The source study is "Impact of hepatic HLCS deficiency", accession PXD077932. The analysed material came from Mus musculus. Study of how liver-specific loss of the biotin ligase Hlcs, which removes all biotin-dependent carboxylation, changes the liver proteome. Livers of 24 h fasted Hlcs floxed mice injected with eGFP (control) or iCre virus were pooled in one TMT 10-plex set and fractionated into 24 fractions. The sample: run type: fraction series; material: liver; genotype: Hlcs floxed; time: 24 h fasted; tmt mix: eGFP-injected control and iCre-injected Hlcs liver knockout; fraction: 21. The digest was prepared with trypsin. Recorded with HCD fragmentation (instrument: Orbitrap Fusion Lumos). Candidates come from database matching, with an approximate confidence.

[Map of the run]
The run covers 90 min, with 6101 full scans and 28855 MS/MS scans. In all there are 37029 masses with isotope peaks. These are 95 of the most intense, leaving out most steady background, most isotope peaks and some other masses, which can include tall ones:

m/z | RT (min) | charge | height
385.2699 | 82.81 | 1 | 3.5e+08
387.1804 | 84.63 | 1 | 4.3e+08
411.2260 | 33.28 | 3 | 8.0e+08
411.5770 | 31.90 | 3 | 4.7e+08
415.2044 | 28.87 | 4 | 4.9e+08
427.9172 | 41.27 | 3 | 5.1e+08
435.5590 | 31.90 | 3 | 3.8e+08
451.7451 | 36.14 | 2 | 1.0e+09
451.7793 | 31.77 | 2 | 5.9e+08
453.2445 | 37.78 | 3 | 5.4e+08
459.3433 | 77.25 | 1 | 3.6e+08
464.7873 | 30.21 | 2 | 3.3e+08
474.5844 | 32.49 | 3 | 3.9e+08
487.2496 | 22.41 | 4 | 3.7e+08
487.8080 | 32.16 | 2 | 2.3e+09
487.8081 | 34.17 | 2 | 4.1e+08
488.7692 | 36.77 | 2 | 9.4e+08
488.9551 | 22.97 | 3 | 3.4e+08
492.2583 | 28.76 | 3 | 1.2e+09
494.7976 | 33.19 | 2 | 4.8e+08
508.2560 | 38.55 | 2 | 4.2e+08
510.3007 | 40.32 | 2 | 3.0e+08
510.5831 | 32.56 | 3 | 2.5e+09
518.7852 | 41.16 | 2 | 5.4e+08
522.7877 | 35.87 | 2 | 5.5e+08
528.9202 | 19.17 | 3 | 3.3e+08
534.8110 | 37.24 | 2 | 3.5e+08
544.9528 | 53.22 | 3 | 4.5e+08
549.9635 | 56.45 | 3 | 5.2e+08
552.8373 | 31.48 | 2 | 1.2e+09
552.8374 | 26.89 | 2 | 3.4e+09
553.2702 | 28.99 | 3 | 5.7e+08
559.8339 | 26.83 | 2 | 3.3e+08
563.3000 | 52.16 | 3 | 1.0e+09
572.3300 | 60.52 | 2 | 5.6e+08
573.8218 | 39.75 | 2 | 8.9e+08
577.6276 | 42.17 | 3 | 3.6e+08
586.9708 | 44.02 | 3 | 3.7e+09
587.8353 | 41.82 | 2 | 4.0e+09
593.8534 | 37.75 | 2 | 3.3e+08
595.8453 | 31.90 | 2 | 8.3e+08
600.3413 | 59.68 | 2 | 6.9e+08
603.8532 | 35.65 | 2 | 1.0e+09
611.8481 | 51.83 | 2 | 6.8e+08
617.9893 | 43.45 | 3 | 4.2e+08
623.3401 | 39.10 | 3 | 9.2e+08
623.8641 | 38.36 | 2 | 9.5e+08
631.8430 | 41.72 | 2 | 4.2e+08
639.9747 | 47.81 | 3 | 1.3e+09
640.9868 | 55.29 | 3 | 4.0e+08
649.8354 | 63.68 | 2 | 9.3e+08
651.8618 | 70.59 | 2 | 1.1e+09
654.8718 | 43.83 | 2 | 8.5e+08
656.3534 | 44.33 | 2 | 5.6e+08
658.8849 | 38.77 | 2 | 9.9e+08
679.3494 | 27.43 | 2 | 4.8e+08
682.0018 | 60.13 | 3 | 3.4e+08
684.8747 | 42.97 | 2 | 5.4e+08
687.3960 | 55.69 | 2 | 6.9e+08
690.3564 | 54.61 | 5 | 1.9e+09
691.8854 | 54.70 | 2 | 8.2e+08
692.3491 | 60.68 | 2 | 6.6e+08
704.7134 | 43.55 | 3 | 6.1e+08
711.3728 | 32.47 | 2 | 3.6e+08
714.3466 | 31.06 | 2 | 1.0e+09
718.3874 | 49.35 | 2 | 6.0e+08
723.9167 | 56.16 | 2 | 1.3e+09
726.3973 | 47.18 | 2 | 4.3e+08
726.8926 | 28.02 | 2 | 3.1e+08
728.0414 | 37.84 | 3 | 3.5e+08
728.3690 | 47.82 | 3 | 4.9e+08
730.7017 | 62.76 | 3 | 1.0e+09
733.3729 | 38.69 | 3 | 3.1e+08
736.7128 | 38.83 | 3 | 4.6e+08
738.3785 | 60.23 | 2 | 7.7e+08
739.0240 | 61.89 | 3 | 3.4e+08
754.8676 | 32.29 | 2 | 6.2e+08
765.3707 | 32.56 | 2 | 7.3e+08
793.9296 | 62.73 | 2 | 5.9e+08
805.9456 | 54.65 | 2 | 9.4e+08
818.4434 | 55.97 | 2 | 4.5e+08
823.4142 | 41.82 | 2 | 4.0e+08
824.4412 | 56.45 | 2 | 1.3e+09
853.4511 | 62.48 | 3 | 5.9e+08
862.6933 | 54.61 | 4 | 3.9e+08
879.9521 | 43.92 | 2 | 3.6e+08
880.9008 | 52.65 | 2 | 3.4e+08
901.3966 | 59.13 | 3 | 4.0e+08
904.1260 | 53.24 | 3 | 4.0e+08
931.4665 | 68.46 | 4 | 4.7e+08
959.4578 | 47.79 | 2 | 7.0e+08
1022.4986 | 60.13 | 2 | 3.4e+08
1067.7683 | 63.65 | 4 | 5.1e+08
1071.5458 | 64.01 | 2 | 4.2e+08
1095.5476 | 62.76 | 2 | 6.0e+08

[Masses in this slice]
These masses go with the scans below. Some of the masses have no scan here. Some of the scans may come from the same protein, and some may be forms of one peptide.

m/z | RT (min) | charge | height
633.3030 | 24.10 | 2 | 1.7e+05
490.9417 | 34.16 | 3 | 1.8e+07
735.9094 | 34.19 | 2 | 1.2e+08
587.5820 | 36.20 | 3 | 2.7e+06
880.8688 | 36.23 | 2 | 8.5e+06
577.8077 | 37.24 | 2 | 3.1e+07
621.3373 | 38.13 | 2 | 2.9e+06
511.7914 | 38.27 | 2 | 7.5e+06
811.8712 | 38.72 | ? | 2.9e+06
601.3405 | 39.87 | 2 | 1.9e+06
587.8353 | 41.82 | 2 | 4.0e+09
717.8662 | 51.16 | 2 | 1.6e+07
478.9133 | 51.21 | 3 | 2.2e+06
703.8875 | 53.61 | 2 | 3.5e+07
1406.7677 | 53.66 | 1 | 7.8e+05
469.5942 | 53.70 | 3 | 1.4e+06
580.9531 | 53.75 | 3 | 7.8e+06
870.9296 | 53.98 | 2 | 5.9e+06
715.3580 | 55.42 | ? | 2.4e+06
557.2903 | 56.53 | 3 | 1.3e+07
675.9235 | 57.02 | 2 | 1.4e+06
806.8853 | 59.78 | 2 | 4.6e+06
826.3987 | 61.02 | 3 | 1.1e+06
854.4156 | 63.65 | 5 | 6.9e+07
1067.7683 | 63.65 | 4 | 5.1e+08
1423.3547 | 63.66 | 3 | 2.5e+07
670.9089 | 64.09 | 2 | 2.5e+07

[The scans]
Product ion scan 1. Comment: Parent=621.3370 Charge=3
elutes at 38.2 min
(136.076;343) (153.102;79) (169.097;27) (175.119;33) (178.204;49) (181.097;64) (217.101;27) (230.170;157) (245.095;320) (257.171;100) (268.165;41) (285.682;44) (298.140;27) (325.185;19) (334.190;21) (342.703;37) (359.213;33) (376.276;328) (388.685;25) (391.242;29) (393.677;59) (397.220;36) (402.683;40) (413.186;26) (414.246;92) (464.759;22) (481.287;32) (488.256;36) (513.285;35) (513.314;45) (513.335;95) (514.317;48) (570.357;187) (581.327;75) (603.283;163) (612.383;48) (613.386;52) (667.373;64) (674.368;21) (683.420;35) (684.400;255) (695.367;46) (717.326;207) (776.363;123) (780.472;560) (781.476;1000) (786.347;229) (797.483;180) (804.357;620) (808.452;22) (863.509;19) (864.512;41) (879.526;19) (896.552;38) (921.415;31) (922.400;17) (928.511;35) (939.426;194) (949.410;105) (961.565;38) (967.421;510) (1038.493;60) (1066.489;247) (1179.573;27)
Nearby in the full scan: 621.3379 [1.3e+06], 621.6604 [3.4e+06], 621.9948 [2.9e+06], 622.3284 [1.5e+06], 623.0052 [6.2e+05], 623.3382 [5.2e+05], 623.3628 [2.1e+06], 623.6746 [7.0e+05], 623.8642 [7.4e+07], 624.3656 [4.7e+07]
Peptide matches: none found

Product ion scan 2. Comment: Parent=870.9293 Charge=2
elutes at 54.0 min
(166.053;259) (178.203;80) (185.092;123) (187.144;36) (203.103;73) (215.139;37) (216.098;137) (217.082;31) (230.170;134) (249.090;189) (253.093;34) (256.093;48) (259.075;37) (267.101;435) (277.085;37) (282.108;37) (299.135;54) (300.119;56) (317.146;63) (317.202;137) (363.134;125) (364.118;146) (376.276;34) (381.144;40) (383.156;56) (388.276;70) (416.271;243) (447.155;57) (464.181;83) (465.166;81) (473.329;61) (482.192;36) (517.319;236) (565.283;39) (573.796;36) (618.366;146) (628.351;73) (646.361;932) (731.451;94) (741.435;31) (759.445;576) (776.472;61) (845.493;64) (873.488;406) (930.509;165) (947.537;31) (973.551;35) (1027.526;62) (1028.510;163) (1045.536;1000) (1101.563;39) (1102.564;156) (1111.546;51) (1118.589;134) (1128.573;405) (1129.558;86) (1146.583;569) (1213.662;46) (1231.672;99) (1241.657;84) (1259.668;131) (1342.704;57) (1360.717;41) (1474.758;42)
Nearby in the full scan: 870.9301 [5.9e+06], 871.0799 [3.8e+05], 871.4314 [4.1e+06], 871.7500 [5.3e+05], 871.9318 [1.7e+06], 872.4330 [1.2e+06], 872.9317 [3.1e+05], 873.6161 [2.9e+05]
Peptide matches: {"[TMT6plex]-SVTELNGDTITNTM[Oxidation]": "99%"}
From: Fatty acid-binding protein, liver (Fabp1, P12710)
Assignments:
166.053 y1 +M[Oxidation]
267.101 y2 +T
381.144 y3 +N
482.192 y4 +T
317.202 b1 +[TMT6plex]-S
416.271 b2 +V
517.319 b3 +T
646.361 b4 +E
759.445 b5 +L
873.488 b6 +N
930.509 b7 +G
1045.536 b8 +D
1146.583 b9 +T
1259.668 b10 +I
1360.717 b11 +T
1474.758 b12 +N
203.103 y2-CH4SO
249.090 y2-H2O
317.146 y3-CH4SO
363.134 y3-H2O
364.118 y3-NH3
464.181 y4-H2O
465.166 y4-NH3
628.351 b4-H2O
741.435 b5-H2O
1027.526 b8-H2O
1028.510 b8-NH3
1128.573 b9-H2O
1129.558 b9-NH3
1241.657 b10-H2O
1342.704 b11-H2O
388.276 a2
618.366 a4
731.451 a5
845.493 a6
1118.589 a9
1231.672 a10
187.144 internal TI-CO
215.139 internal TI
216.098 internal TN
217.082 internal DT
230.170 tag ion

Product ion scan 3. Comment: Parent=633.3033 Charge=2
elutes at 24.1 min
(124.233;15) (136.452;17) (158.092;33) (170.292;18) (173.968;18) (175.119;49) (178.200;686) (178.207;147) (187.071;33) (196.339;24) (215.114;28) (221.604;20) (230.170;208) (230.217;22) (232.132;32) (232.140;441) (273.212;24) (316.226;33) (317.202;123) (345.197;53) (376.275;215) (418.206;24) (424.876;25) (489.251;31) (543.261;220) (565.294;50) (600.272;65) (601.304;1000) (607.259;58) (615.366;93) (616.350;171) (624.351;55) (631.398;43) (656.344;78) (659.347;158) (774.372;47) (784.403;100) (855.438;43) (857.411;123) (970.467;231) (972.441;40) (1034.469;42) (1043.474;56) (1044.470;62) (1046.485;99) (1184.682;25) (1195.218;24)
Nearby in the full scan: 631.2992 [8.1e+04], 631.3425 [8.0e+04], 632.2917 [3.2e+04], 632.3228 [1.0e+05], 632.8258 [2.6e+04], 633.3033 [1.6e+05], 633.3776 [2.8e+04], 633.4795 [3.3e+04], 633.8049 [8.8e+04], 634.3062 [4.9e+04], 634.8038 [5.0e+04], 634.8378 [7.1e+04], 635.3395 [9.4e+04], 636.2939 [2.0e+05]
Peptide matches: {"[TMT6plex]-DM[Oxidation]DLQADGR": "99%"}
From: Thrombomodulin (Thbd, P15306)
Assignments:
175.119 y1 +R
232.140 y2 +G
418.206 y4 +AD
659.347 y6 +LQ
774.372 y7 +D
345.197 b1 +[TMT6plex]-D
607.259 b3 +M[Oxidation]D
1034.469 b7
158.092 y1-NH3
215.114 y2-NH3
857.411 y8-CH4SO
543.261 b3-CH4SO
656.344 b4-CH4SO
784.403 b5-CH4SO
855.438 b6-CH4SO
970.467 b7-CH4SO
317.202 a1
601.304 prec-CH4SO(2+)
230.170 tag ion

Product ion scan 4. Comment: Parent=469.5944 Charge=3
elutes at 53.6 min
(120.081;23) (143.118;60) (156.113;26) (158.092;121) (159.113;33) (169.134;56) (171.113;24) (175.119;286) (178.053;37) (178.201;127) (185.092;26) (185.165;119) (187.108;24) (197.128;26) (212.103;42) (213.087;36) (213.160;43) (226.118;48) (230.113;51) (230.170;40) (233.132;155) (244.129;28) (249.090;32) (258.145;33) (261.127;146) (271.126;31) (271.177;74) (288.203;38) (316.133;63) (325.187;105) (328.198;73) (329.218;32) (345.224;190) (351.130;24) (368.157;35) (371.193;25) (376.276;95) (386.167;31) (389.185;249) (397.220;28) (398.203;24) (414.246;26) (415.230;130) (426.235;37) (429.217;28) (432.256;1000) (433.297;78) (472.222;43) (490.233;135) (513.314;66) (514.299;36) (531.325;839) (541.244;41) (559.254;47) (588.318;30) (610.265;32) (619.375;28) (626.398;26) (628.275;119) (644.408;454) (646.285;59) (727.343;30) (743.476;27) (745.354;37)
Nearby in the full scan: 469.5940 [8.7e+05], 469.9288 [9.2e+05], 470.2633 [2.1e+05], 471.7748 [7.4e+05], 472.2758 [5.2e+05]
Peptide matches: {"M[Oxidation]LQTSSVLVSGLR": "99%"}
From: Ubiquitin-like modifier-activating enzyme 1 (Uba1, Q02053)
Assignments:
175.119 y1 +R
288.203 y2 +L
345.224 y3 +G
432.256 y4 +S
531.325 y5 +V
644.408 y6 +L
743.476 y7 +V
261.127 b2 +M[Oxidation]L
389.185 b3 +Q
490.233 b4 +T
158.092 y1-NH3
271.177 y2-NH3
328.198 y3-NH3
414.246 y4-H2O
415.230 y4-NH3
513.314 y5-H2O
514.299 y5-NH3
626.398 y6-H2O
197.128 b2-CH4SO
325.187 b3-CH4SO
426.235 b4-CH4SO
472.222 b4-H2O
559.254 b5-H2O
646.285 b6-H2O
745.354 b7-H2O
233.132 a2
143.118 internal GL-CO
159.113 internal SV-CO
171.113 internal GL
185.165 internal VL-CO
187.108 internal SV
212.103 internal QT-H2O
213.160 internal VL
226.118 internal VSG-H2O
230.113 internal QT
244.129 internal VSG
258.145 internal SGL

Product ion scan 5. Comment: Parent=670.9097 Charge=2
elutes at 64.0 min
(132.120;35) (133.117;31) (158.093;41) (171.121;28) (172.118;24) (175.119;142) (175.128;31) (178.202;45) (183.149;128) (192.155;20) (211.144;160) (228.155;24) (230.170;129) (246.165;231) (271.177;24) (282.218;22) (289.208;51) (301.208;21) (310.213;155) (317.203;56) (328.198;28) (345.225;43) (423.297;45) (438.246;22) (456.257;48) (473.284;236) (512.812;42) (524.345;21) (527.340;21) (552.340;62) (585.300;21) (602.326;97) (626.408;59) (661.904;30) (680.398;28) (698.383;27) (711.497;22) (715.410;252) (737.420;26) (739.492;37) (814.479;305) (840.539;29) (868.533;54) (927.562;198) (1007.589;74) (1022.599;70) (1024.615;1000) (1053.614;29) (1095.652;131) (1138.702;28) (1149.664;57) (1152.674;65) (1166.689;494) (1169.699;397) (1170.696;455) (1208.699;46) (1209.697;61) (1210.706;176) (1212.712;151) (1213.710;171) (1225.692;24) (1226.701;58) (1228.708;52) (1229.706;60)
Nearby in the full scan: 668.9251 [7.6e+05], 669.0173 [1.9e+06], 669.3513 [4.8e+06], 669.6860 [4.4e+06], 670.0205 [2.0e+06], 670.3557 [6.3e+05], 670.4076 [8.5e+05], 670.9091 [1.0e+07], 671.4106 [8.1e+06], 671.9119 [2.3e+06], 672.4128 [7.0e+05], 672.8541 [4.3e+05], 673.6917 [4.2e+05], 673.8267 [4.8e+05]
Peptide matches: none found

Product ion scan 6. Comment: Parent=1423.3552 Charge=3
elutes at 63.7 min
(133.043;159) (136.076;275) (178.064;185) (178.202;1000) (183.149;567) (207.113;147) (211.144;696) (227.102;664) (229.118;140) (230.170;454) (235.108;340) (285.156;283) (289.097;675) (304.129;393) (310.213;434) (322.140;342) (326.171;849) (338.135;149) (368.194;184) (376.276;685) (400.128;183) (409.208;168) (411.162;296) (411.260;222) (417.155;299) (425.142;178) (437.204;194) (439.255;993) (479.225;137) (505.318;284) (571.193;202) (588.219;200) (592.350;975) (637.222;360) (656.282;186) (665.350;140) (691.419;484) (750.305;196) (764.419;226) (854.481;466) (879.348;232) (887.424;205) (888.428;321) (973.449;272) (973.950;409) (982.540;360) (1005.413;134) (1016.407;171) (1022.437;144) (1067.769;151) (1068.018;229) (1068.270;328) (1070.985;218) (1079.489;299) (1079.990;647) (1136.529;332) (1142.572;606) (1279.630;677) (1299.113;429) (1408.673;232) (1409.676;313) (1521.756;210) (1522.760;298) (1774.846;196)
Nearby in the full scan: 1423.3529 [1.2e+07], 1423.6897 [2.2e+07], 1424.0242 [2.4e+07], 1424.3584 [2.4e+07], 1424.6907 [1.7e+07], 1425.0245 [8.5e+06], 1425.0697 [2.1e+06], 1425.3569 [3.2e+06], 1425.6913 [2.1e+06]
Peptide matches: {"YASIC[Carbamidomethyl]QQNGLVPIVEPEVLPDGDHDLEHC[Carbamidomethyl]QYVSEK[TMT6plex]": "90%"}
From: Fructose-bisphosphate aldolase B (Aldob, Q91Y97)
Assignments:
376.276 y1 +K[TMT6plex]
505.318 y2 +E
592.350 y3 +S
691.419 y4 +V
854.481 y5 +Y
982.540 y6 +Q
1142.572 y7 +C[Carbamidomethyl]
1279.630 y8 +H
1408.673 y9 +E
1521.756 y10 +L
887.424 y12(2+) +HD
973.449 y14(2+) +GD
1079.489 y16(2+) +PD
235.108 b2 +YA
322.140 b3 +S
1022.437 b9
1070.985 y16-NH3(2+)
304.129 b3-H2O
1005.413 b9-NH3
207.113 a2
285.156 internal NGL
310.213 internal LVP
326.171 internal VEP
417.155 internal C[Carbamidomethyl]QQ
425.142 internal DGDH
439.255 internal PIVE
637.222 internal PDGDHD
665.350 internal PIVEPE
133.043 C(cam) immonium
136.076 Y immonium
230.170 tag ion
973.950 y14(2+)+i
1079.990 y16(2+)+i
1409.676 y9+i
1522.760 y10+i

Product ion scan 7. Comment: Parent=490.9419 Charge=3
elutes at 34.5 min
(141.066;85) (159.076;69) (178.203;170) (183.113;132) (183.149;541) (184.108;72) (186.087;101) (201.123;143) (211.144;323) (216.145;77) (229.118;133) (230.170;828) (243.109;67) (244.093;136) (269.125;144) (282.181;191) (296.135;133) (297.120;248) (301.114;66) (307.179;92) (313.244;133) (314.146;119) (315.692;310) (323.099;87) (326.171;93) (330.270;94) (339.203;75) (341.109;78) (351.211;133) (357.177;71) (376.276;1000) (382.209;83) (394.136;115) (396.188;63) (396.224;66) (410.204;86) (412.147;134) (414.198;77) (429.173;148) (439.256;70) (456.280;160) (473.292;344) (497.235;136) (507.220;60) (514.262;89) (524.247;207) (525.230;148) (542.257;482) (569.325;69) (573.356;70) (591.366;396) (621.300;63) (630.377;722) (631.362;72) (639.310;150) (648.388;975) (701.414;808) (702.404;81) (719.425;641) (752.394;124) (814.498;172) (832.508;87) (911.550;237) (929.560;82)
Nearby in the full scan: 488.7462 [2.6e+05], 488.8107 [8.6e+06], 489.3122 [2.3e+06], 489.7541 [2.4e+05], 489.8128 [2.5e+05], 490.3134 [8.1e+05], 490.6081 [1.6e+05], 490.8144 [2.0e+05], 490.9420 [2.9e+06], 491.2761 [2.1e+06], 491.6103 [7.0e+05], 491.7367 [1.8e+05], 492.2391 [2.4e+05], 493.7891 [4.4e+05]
Peptide matches: {"LDQGGAPLAGTNK[TMT6plex]": "99%"}
From: Fructose-bisphosphate aldolase B (Aldob, Q91Y97)
Assignments:
376.276 y1 +K[TMT6plex]
591.366 y3 +TN
648.388 y4 +G
719.425 y5 +A
832.508 y6 +L
929.560 y7 +P
229.118 b2 +LD
357.177 b3 +Q
414.198 b4 +G
542.257 b6 +GA
639.310 b7 +P
752.394 b8 +L
473.292 y2-NH3
573.356 y3-H2O
630.377 y4-H2O
631.362 y4-NH3
315.692 y4-H2O(2+)
701.414 y5-H2O
702.404 y5-NH3
351.211 y5-H2O(2+)
814.498 y6-H2O
911.550 y7-H2O
456.280 y7-H2O(2+)
396.188 b4-H2O
524.247 b6-H2O
525.230 b6-NH3
621.300 b7-H2O
201.123 a2
514.262 a6
141.066 internal GT-H2O
159.076 internal GT
183.149 internal PL-CO
186.087 internal QG
211.144 internal PL
243.109 internal QGG
244.093 internal DQ
282.181 internal APL
301.114 internal DQG
314.146 internal QGGA
339.203 internal GAPL
230.170 tag ion

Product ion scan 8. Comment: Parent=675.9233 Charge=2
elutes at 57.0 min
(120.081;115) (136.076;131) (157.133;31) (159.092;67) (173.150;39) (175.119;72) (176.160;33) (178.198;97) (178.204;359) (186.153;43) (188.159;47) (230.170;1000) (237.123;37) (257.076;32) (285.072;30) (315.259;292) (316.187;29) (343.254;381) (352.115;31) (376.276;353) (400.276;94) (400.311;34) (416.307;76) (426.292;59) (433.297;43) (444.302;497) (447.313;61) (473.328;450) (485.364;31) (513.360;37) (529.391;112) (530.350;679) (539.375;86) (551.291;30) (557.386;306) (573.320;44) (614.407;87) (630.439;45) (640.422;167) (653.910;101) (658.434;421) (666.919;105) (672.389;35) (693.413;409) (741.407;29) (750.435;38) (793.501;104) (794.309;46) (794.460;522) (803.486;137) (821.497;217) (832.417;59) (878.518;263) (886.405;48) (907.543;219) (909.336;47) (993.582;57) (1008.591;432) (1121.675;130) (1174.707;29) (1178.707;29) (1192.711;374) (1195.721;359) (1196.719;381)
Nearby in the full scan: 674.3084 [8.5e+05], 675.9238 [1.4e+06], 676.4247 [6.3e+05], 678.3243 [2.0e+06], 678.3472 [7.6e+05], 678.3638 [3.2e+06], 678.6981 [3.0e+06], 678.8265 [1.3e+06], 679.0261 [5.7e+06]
Peptide matches: {"[TMT6plex]-LTITYGPK[TMT6plex]": "99%"}
From: Fatty acid-binding protein, liver (Fabp1, P12710)
Assignments:
376.276 y1 +K[TMT6plex]
473.328 y2 +P
530.350 y3 +G
693.413 y4 +Y
794.460 y5 +T
907.543 y6 +I
1008.591 y7 +T
343.254 b1 +[TMT6plex]-L
444.302 b2 +T
557.386 b3 +I
658.434 b4 +T
821.497 b5 +Y
878.518 b6 +G
426.292 b2-H2O
539.375 b3-H2O
640.422 b4-H2O
803.486 b5-H2O
315.259 a1
416.307 a2
529.391 a3
630.439 a4
793.501 a5
666.919 prec-H2O(2+)
316.187 internal TIT
136.076 Y immonium
230.170 tag ion

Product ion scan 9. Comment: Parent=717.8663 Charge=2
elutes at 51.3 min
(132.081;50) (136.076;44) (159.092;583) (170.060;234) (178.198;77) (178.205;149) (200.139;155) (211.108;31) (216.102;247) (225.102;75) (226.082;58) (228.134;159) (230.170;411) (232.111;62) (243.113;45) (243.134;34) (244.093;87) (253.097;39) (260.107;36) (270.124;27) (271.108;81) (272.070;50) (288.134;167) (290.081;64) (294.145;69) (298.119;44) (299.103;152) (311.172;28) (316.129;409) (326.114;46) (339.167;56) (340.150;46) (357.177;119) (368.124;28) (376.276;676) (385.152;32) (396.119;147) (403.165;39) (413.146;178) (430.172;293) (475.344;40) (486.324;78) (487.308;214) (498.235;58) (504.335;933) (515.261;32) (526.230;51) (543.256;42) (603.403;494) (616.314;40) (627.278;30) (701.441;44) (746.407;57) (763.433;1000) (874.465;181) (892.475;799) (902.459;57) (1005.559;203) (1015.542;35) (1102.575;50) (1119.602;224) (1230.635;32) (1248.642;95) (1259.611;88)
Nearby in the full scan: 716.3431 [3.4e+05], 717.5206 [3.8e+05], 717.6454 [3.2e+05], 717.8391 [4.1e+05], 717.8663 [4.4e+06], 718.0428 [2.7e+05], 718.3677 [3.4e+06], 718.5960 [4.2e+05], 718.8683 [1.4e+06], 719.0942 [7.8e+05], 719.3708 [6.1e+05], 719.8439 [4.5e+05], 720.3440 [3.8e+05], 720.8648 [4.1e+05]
Peptide matches: {"WENLEC[Carbamidomethyl]VQK[TMT6plex]": "99%"}
From: Macrophage mannose receptor 1 (Mrc1, Q61830)
Assignments:
376.276 y1 +K[TMT6plex]
504.335 y2 +Q
603.403 y3 +V
763.433 y4 +C[Carbamidomethyl]
892.475 y5 +E
1005.559 y6 +L
1119.602 y7 +N
1248.642 y8 +E
316.129 b2 +WE
430.172 b3 +N
543.256 b4 +L
486.324 y2-H2O
487.308 y2-NH3
746.407 y4-NH3
874.465 y5-H2O
1102.575 y7-NH3
1230.635 y8-H2O
616.314 y8-NH3(2+)
298.119 b2-H2O
413.146 b3-NH3
526.230 b4-NH3
288.134 a2
515.261 a4
200.139 internal NL-CO
226.082 internal EN-H2O
228.134 internal NL
232.111 internal C[Carbamidomethyl]V-CO
243.134 internal LE
244.093 internal EN
260.107 internal C[Carbamidomethyl]V
272.070 internal EC[Carbamidomethyl]-H2O
290.081 internal EC[Carbamidomethyl]
339.167 internal ENL-H2O
357.177 internal ENL
385.152 internal LEC[Carbamidomethyl]-H2O
403.165 internal LEC[Carbamidomethyl]
159.092 W immonium
230.170 tag ion

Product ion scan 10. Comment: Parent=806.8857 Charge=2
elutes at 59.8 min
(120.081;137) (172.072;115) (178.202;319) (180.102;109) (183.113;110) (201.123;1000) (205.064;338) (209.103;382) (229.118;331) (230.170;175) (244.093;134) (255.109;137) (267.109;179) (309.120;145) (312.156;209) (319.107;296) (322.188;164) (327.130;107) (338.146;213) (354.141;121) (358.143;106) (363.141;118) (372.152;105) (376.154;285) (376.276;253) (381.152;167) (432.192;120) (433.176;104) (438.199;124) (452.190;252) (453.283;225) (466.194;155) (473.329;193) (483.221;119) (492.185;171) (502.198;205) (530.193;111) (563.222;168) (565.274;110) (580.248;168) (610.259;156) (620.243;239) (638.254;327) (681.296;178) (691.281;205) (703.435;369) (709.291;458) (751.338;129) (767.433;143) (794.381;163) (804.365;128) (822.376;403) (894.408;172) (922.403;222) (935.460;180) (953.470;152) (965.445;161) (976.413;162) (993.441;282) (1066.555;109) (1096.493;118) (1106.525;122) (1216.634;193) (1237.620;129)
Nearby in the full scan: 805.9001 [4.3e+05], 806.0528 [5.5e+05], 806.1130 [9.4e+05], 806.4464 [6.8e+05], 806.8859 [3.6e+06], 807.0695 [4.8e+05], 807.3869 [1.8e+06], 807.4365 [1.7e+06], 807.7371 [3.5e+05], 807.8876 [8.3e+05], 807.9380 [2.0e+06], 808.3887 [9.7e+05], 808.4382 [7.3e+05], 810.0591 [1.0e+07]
Peptide matches: {"DLM[Oxidation]GNIEQNEHAII": "90%"}
From: Macrophage mannose receptor 1 (Mrc1, Q61830)
Assignments:
453.283 y4
953.470 y8
1066.555 y9 +I
1237.620 y11 +GN
229.118 b2 +DL
376.154 b3 +M[Oxidation]
433.176 b4 +G
935.460 y8-H2O
312.156 b3-CH4SO
358.143 b3-H2O
483.221 b5-CH4SO
530.193 b5-NH3
1096.493 b10-CH4SO
201.123 a2
319.107 internal M[Oxidation]GN
322.188 internal HAI
338.146 internal EHA
354.141 internal EQN-H2O
363.141 internal NEH-H2O
372.152 internal EQN
381.152 internal NEH
432.192 internal LM[Oxidation]GN
452.190 internal NEHA

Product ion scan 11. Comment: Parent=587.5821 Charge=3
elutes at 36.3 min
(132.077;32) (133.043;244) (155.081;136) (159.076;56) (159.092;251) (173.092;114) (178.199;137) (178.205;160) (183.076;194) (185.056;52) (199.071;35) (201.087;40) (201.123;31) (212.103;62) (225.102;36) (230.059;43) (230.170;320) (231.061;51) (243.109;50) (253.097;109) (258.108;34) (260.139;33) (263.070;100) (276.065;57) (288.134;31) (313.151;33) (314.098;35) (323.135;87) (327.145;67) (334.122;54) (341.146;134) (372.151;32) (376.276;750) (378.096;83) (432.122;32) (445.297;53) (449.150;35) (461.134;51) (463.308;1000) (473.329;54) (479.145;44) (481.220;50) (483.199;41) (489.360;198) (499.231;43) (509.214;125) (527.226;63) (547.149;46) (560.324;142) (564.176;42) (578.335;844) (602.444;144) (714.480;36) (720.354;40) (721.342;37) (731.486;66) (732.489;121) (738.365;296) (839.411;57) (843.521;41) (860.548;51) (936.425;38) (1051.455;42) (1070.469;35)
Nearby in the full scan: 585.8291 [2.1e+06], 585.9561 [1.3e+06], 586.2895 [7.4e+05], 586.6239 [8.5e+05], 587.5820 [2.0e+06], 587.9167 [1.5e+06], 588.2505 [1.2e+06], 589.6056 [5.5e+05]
Peptide matches: {"EAGTWM[Oxidation]DDTC[Carbamidomethyl]DSK[TMT6plex]": "99%"}
From: Macrophage mannose receptor 1 (Mrc1, Q61830)
Assignments:
376.276 y1 +K[TMT6plex]
463.308 y2 +S
578.335 y3 +D
738.365 y4 +C[Carbamidomethyl]
839.411 y5 +T
201.087 b2 +EA
258.108 b3 +G
445.297 y2-H2O
560.324 y3-H2O
720.354 y4-H2O
721.342 y4-NH3
936.425 y6-H2O
1051.455 y7-H2O
183.076 b2-H2O
341.146 b4-H2O
527.226 b5-H2O
173.092 a2
159.076 internal GT
231.061 internal DD
260.139 internal TW-CO
263.070 internal M[Oxidation]D
276.065 internal C[Carbamidomethyl]D
288.134 internal TW
334.122 internal WM[Oxidation]
378.096 internal M[Oxidation]DD
449.150 internal WM[Oxidation]D
479.145 internal M[Oxidation]DDT
564.176 internal WM[Oxidation]DD
133.043 C(cam) immonium
159.092 W immonium
230.170 tag ion

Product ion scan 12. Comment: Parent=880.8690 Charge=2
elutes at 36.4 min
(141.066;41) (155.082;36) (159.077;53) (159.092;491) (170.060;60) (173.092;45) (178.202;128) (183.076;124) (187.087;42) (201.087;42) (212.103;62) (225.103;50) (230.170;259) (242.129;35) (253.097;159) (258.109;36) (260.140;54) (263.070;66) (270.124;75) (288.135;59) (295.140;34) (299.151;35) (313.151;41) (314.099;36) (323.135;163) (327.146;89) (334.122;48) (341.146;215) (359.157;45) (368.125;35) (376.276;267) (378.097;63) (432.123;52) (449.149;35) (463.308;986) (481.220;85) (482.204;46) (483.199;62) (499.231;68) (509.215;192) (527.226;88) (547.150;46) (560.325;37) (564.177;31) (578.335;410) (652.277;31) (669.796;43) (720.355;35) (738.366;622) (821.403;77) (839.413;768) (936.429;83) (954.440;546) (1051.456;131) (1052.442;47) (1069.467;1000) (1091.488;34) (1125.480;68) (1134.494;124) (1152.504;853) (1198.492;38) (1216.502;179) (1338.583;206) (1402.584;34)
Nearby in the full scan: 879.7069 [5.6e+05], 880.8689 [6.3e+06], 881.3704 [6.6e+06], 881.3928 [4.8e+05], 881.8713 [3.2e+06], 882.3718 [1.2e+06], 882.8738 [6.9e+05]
The same neutral mass as scan 11, at another charge and at about the same time. Recurring here: that scan's b2, b3, y1, y2, y3, y4 and y5.
Peptide matches: {"EAGTWM[Oxidation]DDTC[Carbamidomethyl]DSK[TMT6plex]": "99%"}
From: Macrophage mannose receptor 1 (Mrc1, Q61830)
Assignments:
376.276 y1 +K[TMT6plex]
463.308 y2 +S
578.335 y3 +D
738.366 y4 +C[Carbamidomethyl]
839.413 y5 +T
954.440 y6 +D
1069.467 y7 +D
1216.502 y8 +M[Oxidation]
1402.584 y9 +W
201.087 b2 +EA
258.109 b3 +G
359.157 b4 +T
560.325 y3-H2O
720.355 y4-H2O
821.403 y5-H2O
936.429 y6-H2O
1051.456 y7-H2O
1052.442 y7-NH3
1152.504 y8-CH4SO
1198.492 y8-H2O
1338.583 y9-CH4SO
183.076 b2-H2O
341.146 b4-H2O
527.226 b5-H2O
173.092 a2
141.066 internal GT-H2O
159.077 internal GT
260.140 internal TW-CO
263.070 internal M[Oxidation]D
270.124 internal TW-H2O
288.135 internal TW
334.122 internal WM[Oxidation]
378.097 internal M[Oxidation]DD
449.149 internal WM[Oxidation]D
564.177 internal WM[Oxidation]DD
159.092 W immonium
230.170 tag ion

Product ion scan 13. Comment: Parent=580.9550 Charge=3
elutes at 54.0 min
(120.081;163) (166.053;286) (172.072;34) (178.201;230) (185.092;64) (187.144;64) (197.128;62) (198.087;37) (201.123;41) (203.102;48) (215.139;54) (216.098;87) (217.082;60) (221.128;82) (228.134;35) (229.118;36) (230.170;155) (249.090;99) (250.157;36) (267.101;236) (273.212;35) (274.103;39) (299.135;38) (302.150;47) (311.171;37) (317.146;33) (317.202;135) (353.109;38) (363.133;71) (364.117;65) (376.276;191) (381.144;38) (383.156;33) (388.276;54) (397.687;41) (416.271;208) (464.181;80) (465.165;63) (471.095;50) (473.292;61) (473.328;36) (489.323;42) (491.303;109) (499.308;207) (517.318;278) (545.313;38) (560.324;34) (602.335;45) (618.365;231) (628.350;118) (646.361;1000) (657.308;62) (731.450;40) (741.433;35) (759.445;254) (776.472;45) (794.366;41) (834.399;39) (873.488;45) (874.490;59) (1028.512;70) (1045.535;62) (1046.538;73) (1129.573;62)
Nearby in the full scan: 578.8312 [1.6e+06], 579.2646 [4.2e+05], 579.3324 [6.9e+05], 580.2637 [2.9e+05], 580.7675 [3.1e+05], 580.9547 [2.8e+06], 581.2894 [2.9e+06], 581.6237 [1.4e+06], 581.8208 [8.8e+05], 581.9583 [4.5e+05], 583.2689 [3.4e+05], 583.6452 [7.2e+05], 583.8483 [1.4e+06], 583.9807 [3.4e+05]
Same neutral mass as scan 2, at another charge and at about the same time. The peaks in common include that scan's b3, b4, b5, b6, b8, y1, y2 and y3.
Peptide matches: {"[TMT6plex]-SVTELNGDTITNTM[Oxidation]": "99%"}
From: Fatty acid-binding protein, liver (Fabp1, P12710)
Assignments:
166.053 y1 +M[Oxidation]
267.101 y2 +T
381.144 y3 +N
317.202 b1 +[TMT6plex]-S
416.271 b2 +V
517.318 b3 +T
646.361 b4 +E
759.445 b5 +L
873.488 b6 +N
1045.535 b8 +GD
203.102 y2-CH4SO
249.090 y2-H2O
317.146 y3-CH4SO
363.133 y3-H2O
364.117 y3-NH3
464.181 y4-H2O
465.165 y4-NH3
499.308 b3-H2O
628.350 b4-H2O
741.433 b5-H2O
1028.512 b8-NH3
388.276 a2
489.323 a3
618.365 a4
731.450 a5
172.072 internal NG
187.144 internal TI-CO
197.128 internal TI-H2O
198.087 internal TN-H2O
201.123 internal VT
215.139 internal TI
216.098 internal TN
217.082 internal DT
228.134 internal LN
274.103 internal GDT
230.170 tag ion
1046.538 b8+i

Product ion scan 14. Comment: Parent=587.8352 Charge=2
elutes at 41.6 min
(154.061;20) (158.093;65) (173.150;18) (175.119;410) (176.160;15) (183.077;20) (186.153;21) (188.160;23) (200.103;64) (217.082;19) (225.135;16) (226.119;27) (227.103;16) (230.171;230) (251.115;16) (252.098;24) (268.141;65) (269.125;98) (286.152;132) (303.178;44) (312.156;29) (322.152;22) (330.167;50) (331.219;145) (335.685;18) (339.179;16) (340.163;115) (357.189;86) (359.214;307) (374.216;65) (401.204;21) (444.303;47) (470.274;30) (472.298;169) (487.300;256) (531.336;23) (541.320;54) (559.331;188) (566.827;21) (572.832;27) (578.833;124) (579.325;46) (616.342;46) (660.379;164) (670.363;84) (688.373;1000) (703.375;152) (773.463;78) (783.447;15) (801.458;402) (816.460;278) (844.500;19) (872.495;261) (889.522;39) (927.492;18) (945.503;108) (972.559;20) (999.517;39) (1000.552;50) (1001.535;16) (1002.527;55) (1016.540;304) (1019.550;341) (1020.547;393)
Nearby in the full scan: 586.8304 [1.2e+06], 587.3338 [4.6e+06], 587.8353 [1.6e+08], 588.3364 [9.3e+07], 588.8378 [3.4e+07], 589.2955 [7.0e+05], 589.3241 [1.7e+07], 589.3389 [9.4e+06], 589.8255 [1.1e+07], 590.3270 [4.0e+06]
Peptide matches: {"[TMT6plex]-ELSEIAQR": "99%"}
From: Fructose-bisphosphate aldolase B (Aldob, Q91Y97)
Assignments:
175.119 y1 +R
303.178 y2 +Q
374.216 y3 +A
487.300 y4 +I
616.342 y5 +E
703.375 y6 +S
816.460 y7 +L
359.214 b1 +[TMT6plex]-E
472.298 b2 +L
559.331 b3 +S
688.373 b4 +E
801.458 b5 +I
872.495 b6 +A
1000.552 b7 +Q
158.093 y1-NH3
286.152 y2-NH3
357.189 y3-NH3
470.274 y4-NH3
541.320 b3-H2O
670.363 b4-H2O
783.447 b5-H2O
331.219 a1
444.303 a2
531.336 a3
660.379 a4
773.463 a5
844.500 a6
972.559 a7
578.833 prec-H2O(2+)
579.325 prec-NH3(2+)
200.103 internal AQ
217.082 internal SE
312.156 internal LSE-H2O
330.167 internal LSE
401.204 internal SEIA
230.171 tag ion

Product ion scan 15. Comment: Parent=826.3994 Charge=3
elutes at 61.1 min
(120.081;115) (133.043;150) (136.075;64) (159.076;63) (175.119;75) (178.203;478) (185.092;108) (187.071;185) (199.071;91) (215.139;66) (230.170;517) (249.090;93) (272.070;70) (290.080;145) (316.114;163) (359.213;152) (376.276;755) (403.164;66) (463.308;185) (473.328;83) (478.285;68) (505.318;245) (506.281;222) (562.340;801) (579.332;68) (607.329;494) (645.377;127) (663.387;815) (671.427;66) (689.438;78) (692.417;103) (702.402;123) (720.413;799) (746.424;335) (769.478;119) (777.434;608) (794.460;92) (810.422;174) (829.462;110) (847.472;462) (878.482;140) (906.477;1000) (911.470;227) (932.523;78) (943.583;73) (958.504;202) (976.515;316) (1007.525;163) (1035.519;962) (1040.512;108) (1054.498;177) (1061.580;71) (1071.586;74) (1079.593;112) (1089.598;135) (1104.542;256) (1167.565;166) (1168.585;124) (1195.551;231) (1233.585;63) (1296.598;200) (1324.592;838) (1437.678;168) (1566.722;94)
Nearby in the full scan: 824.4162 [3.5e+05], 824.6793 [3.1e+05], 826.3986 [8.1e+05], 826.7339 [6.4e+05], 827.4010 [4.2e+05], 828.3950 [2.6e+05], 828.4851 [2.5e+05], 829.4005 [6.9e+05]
Peptide matches: {"[TMT6plex]-EFTLGEEC[Carbamidomethyl]ELETM[Oxidation]TGEK[TMT6plex]": "99%"}
From: Fatty acid-binding protein, liver (Fabp1, P12710)
Assignments:
376.276 y1 +K[TMT6plex]
505.318 y2 +E
562.340 y3 +G
663.387 y4 +T
810.422 y5 +M[Oxidation]
911.470 y6 +T
1040.512 y7 +E
359.213 b1 +[TMT6plex]-E
506.281 b2 +F
607.329 b3 +T
720.413 b4 +L
777.434 b5 +G
906.477 b6 +E
1035.519 b7 +E
1195.551 b8 +C[Carbamidomethyl]
1324.592 b9 +E
1437.678 b10 +L
1566.722 b11 +E
645.377 y4-H2O
746.424 y5-CH4SO
847.472 y6-CH4SO
976.515 y7-CH4SO
1089.598 y8-CH4SO
702.402 b4-H2O
478.285 a2
579.332 a3
692.417 a4
878.482 a6
1007.525 a7
1296.598 a9
159.076 internal TG
187.071 internal GE
215.139 internal TL
249.090 internal TM[Oxidation]
272.070 internal EC[Carbamidomethyl]-H2O
290.080 internal EC[Carbamidomethyl]
316.114 internal GEE
403.164 internal C[Carbamidomethyl]EL
120.081 F immonium
133.043 C(cam) immonium
230.170 tag ion

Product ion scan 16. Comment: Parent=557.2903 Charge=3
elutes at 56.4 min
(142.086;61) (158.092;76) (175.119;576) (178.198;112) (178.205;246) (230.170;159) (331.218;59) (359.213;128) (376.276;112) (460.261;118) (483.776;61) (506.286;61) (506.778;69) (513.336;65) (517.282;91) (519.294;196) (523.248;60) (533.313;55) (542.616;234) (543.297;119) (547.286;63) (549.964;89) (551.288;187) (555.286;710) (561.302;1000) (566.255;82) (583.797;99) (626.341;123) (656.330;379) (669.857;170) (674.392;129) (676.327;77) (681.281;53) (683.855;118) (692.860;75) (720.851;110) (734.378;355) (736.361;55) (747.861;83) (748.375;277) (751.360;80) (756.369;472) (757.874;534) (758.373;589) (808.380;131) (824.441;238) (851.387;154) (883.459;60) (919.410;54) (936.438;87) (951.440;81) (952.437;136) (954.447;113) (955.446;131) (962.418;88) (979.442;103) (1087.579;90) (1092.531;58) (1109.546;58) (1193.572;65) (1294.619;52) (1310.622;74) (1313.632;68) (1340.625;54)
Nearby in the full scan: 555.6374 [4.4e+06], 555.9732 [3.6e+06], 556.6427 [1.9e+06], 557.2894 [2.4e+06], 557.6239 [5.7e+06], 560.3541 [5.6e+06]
Peptide matches: unidentified

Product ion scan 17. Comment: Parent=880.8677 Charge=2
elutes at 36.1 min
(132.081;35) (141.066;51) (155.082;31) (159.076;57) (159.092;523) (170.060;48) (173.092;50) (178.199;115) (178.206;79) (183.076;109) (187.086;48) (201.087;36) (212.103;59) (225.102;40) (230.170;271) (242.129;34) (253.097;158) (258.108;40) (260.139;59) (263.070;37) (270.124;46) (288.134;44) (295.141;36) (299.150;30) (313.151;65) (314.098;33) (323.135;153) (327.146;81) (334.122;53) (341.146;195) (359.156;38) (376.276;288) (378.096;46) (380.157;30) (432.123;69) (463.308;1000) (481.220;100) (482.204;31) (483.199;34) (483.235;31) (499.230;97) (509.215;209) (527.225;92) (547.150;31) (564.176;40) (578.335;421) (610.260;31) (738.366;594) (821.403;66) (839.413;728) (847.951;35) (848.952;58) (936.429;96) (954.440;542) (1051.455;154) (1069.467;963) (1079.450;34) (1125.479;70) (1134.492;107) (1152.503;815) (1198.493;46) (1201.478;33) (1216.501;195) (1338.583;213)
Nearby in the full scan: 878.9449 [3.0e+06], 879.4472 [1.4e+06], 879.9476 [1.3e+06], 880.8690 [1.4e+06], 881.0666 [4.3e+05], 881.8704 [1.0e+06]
Same precursor as scan 12 and at about the same time. The peaks in common include that scan's y1, y2, y3, y4, y5, y6, y7 and y8.
Peptide matches: {"EAGTWM[Oxidation]DDTC[Carbamidomethyl]DSK[TMT6plex]": "99%"}
From: Macrophage mannose receptor 1 (Mrc1, Q61830)
Assignments:
376.276 y1 +K[TMT6plex]
463.308 y2 +S
578.335 y3 +D
738.366 y4 +C[Carbamidomethyl]
839.413 y5 +T
954.440 y6 +D
1069.467 y7 +D
1216.501 y8 +M[Oxidation]
201.087 b2 +EA
258.108 b3 +G
359.156 b4 +T
821.403 y5-H2O
936.429 y6-H2O
1051.455 y7-H2O
1152.503 y8-CH4SO
1198.493 y8-H2O
1338.583 y9-CH4SO
183.076 b2-H2O
341.146 b4-H2O
527.225 b5-H2O
173.092 a2
141.066 internal GT-H2O
159.076 internal GT
260.139 internal TW-CO
263.070 internal M[Oxidation]D
270.124 internal TW-H2O
288.134 internal TW
334.122 internal WM[Oxidation]
378.096 internal M[Oxidation]DD
564.176 internal WM[Oxidation]DD
159.092 W immonium
230.170 tag ion

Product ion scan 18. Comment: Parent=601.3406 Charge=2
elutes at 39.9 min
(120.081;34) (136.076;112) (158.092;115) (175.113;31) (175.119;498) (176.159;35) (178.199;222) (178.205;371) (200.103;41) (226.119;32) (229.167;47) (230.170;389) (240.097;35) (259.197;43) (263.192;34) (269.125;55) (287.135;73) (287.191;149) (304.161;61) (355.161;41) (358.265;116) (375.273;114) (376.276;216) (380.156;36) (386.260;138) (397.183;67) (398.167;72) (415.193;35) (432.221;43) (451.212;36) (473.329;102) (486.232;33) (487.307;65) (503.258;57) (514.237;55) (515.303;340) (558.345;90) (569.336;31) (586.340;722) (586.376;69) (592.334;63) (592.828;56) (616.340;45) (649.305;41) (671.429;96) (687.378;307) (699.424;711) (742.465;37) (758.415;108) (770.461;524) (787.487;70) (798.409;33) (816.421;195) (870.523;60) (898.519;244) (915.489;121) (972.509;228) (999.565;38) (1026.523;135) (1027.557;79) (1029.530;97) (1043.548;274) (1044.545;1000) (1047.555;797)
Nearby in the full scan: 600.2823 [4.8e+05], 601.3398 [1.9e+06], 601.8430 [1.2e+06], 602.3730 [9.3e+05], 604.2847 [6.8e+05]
Peptide matches: {"[TMT6plex]-GVEALAQER": "99%"}
From: L-fucose kinase (Fcsk, Q7TMC8)
Assignments:
175.119 y1 +R
304.161 y2 +E
432.221 y3 +Q
503.258 y4 +A
616.340 y5 +L
687.378 y6 +A
816.421 y7 +E
915.489 y8 +V
287.191 b1 +[TMT6plex]-G
386.260 b2 +V
515.303 b3 +E
586.340 b4 +A
699.424 b5 +L
770.461 b6 +A
898.519 b7 +Q
1027.557 b8 +E
158.092 y1-NH3
287.135 y2-NH3
415.193 y3-NH3
486.232 y4-NH3
798.409 y7-H2O
259.197 a1
358.265 a2
487.307 a3
558.345 a4
671.429 a5
742.465 a6
870.523 a7
999.565 a8
592.334 prec-H2O(2+)
592.828 prec-NH3(2+)
200.103 internal AQ
230.170 tag ion

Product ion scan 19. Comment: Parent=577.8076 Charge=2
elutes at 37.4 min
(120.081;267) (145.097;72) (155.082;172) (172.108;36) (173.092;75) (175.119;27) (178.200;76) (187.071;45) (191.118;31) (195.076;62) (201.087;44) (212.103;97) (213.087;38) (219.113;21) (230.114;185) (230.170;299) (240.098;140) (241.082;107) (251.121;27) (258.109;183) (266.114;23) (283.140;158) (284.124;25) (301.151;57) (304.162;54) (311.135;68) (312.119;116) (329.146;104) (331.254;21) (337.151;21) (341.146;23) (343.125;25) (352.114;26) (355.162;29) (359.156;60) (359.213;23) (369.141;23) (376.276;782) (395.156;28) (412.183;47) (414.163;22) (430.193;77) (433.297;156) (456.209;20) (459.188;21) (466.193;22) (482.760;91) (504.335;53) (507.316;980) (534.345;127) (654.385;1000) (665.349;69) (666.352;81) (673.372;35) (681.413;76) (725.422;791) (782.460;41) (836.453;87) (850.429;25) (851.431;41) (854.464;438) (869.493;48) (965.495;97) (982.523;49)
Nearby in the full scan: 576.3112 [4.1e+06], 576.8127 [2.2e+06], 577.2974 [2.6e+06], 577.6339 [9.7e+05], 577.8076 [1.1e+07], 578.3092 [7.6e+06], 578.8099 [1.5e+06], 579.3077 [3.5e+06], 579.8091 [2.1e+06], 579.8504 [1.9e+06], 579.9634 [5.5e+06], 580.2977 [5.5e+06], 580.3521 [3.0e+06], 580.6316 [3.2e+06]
Peptide matches: {"ATQEAFMK[TMT6plex]": "99%"}
From: Fructose-bisphosphate aldolase B (Aldob, Q91Y97)
Assignments:
376.276 y1 +K[TMT6plex]
507.316 y2 +M
654.385 y3 +F
725.422 y4 +A
854.464 y5 +E
982.523 y6 +Q
173.092 b2 +AT
301.151 b3 +Q
430.193 b4 +E
836.453 y5-H2O
965.495 y6-NH3
482.760 y6-H2O(2+)
155.082 b2-H2O
283.140 b3-H2O
284.124 b3-NH3
412.183 b4-H2O
145.097 a2
191.118 internal AF-CO
201.087 internal EA
212.103 internal TQ-H2O
219.113 internal AF
230.114 internal TQ
240.098 internal QE-H2O
258.109 internal QE
311.135 internal QEA-H2O
329.146 internal QEA
341.146 internal TQE-H2O
359.156 internal TQE
120.081 F immonium
230.170 tag ion

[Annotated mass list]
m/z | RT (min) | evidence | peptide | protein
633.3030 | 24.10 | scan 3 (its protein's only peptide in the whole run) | [TMT6plex]-DM[Oxidation]DLQADGR | Thbd (rests on one peptide)
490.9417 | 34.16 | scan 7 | LDQGGAPLAGTNK[TMT6plex] | Aldob
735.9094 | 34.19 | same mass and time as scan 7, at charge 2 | LDQGGAPLAGTNK[TMT6plex] | Aldob
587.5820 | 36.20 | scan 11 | EAGTWM[Oxidation]DDTC[Carbamidomethyl]DSK[TMT6plex] | Mrc1
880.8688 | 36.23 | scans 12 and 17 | EAGTWM[Oxidation]DDTC[Carbamidomethyl]DSK[TMT6plex] | Mrc1
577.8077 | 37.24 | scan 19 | ATQEAFMK[TMT6plex] | Aldob
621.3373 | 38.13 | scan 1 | no label | -
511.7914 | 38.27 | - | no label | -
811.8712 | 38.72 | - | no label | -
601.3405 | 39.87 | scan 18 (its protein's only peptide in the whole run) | [TMT6plex]-GVEALAQER | Fcsk (rests on one peptide)
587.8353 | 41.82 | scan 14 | [TMT6plex]-ELSEIAQR | Aldob
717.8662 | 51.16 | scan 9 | WENLEC[Carbamidomethyl]VQK[TMT6plex] | Mrc1
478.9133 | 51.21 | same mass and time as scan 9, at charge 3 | WENLEC[Carbamidomethyl]VQK[TMT6plex] | Mrc1
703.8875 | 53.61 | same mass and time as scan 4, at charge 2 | M[Oxidation]LQTSSVLVSGLR | Uba1
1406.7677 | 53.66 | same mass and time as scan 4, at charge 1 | M[Oxidation]LQTSSVLVSGLR | Uba1
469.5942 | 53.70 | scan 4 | M[Oxidation]LQTSSVLVSGLR | Uba1
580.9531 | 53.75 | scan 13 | [TMT6plex]-SVTELNGDTITNTM[Oxidation] | Fabp1
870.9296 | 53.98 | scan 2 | [TMT6plex]-SVTELNGDTITNTM[Oxidation] | Fabp1
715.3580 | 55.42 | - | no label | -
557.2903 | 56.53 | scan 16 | no label | -
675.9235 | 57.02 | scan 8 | [TMT6plex]-LTITYGPK[TMT6plex] | Fabp1
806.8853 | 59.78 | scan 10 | DLM[Oxidation]GNIEQNEHAII | Mrc1
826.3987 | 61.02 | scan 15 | [TMT6plex]-EFTLGEEC[Carbamidomethyl]ELETM[Oxidation]TGEK[TMT6plex] | Fabp1
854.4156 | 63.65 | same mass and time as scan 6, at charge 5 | YASIC[Carbamidomethyl]QQNGLVPIVEPEVLPDGDHDLEHC[Carbamidomethyl]QYVSEK[TMT6plex] | Aldob
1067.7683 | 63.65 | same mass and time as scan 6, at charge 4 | YASIC[Carbamidomethyl]QQNGLVPIVEPEVLPDGDHDLEHC[Carbamidomethyl]QYVSEK[TMT6plex] | Aldob
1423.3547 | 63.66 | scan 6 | YASIC[Carbamidomethyl]QQNGLVPIVEPEVLPDGDHDLEHC[Carbamidomethyl]QYVSEK[TMT6plex] | Aldob
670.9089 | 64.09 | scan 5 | no label | -

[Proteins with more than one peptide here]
- Scans 2, 8, 13 and 15: 3 peptides of Fatty acid-binding protein, liver (Fabp1, P12710). These scans cover residues 50-57, 62-78 and 100-113 of its 127 residues.
- Scans 6, 7, 14 and 19: 4 peptides of Fructose-bisphosphate aldolase B (Aldob, Q91Y97). These scans cover residues 15-22, 109-121, 174-208 and 323-330 of its 364 residues.
- Scans 9, 10, 11, 12 and 17: 3 peptides of Macrophage mannose receptor 1 (Mrc1, Q61830). These scans cover residues 327-335, 1061-1073 and 1443-1456 of its 1456 residues.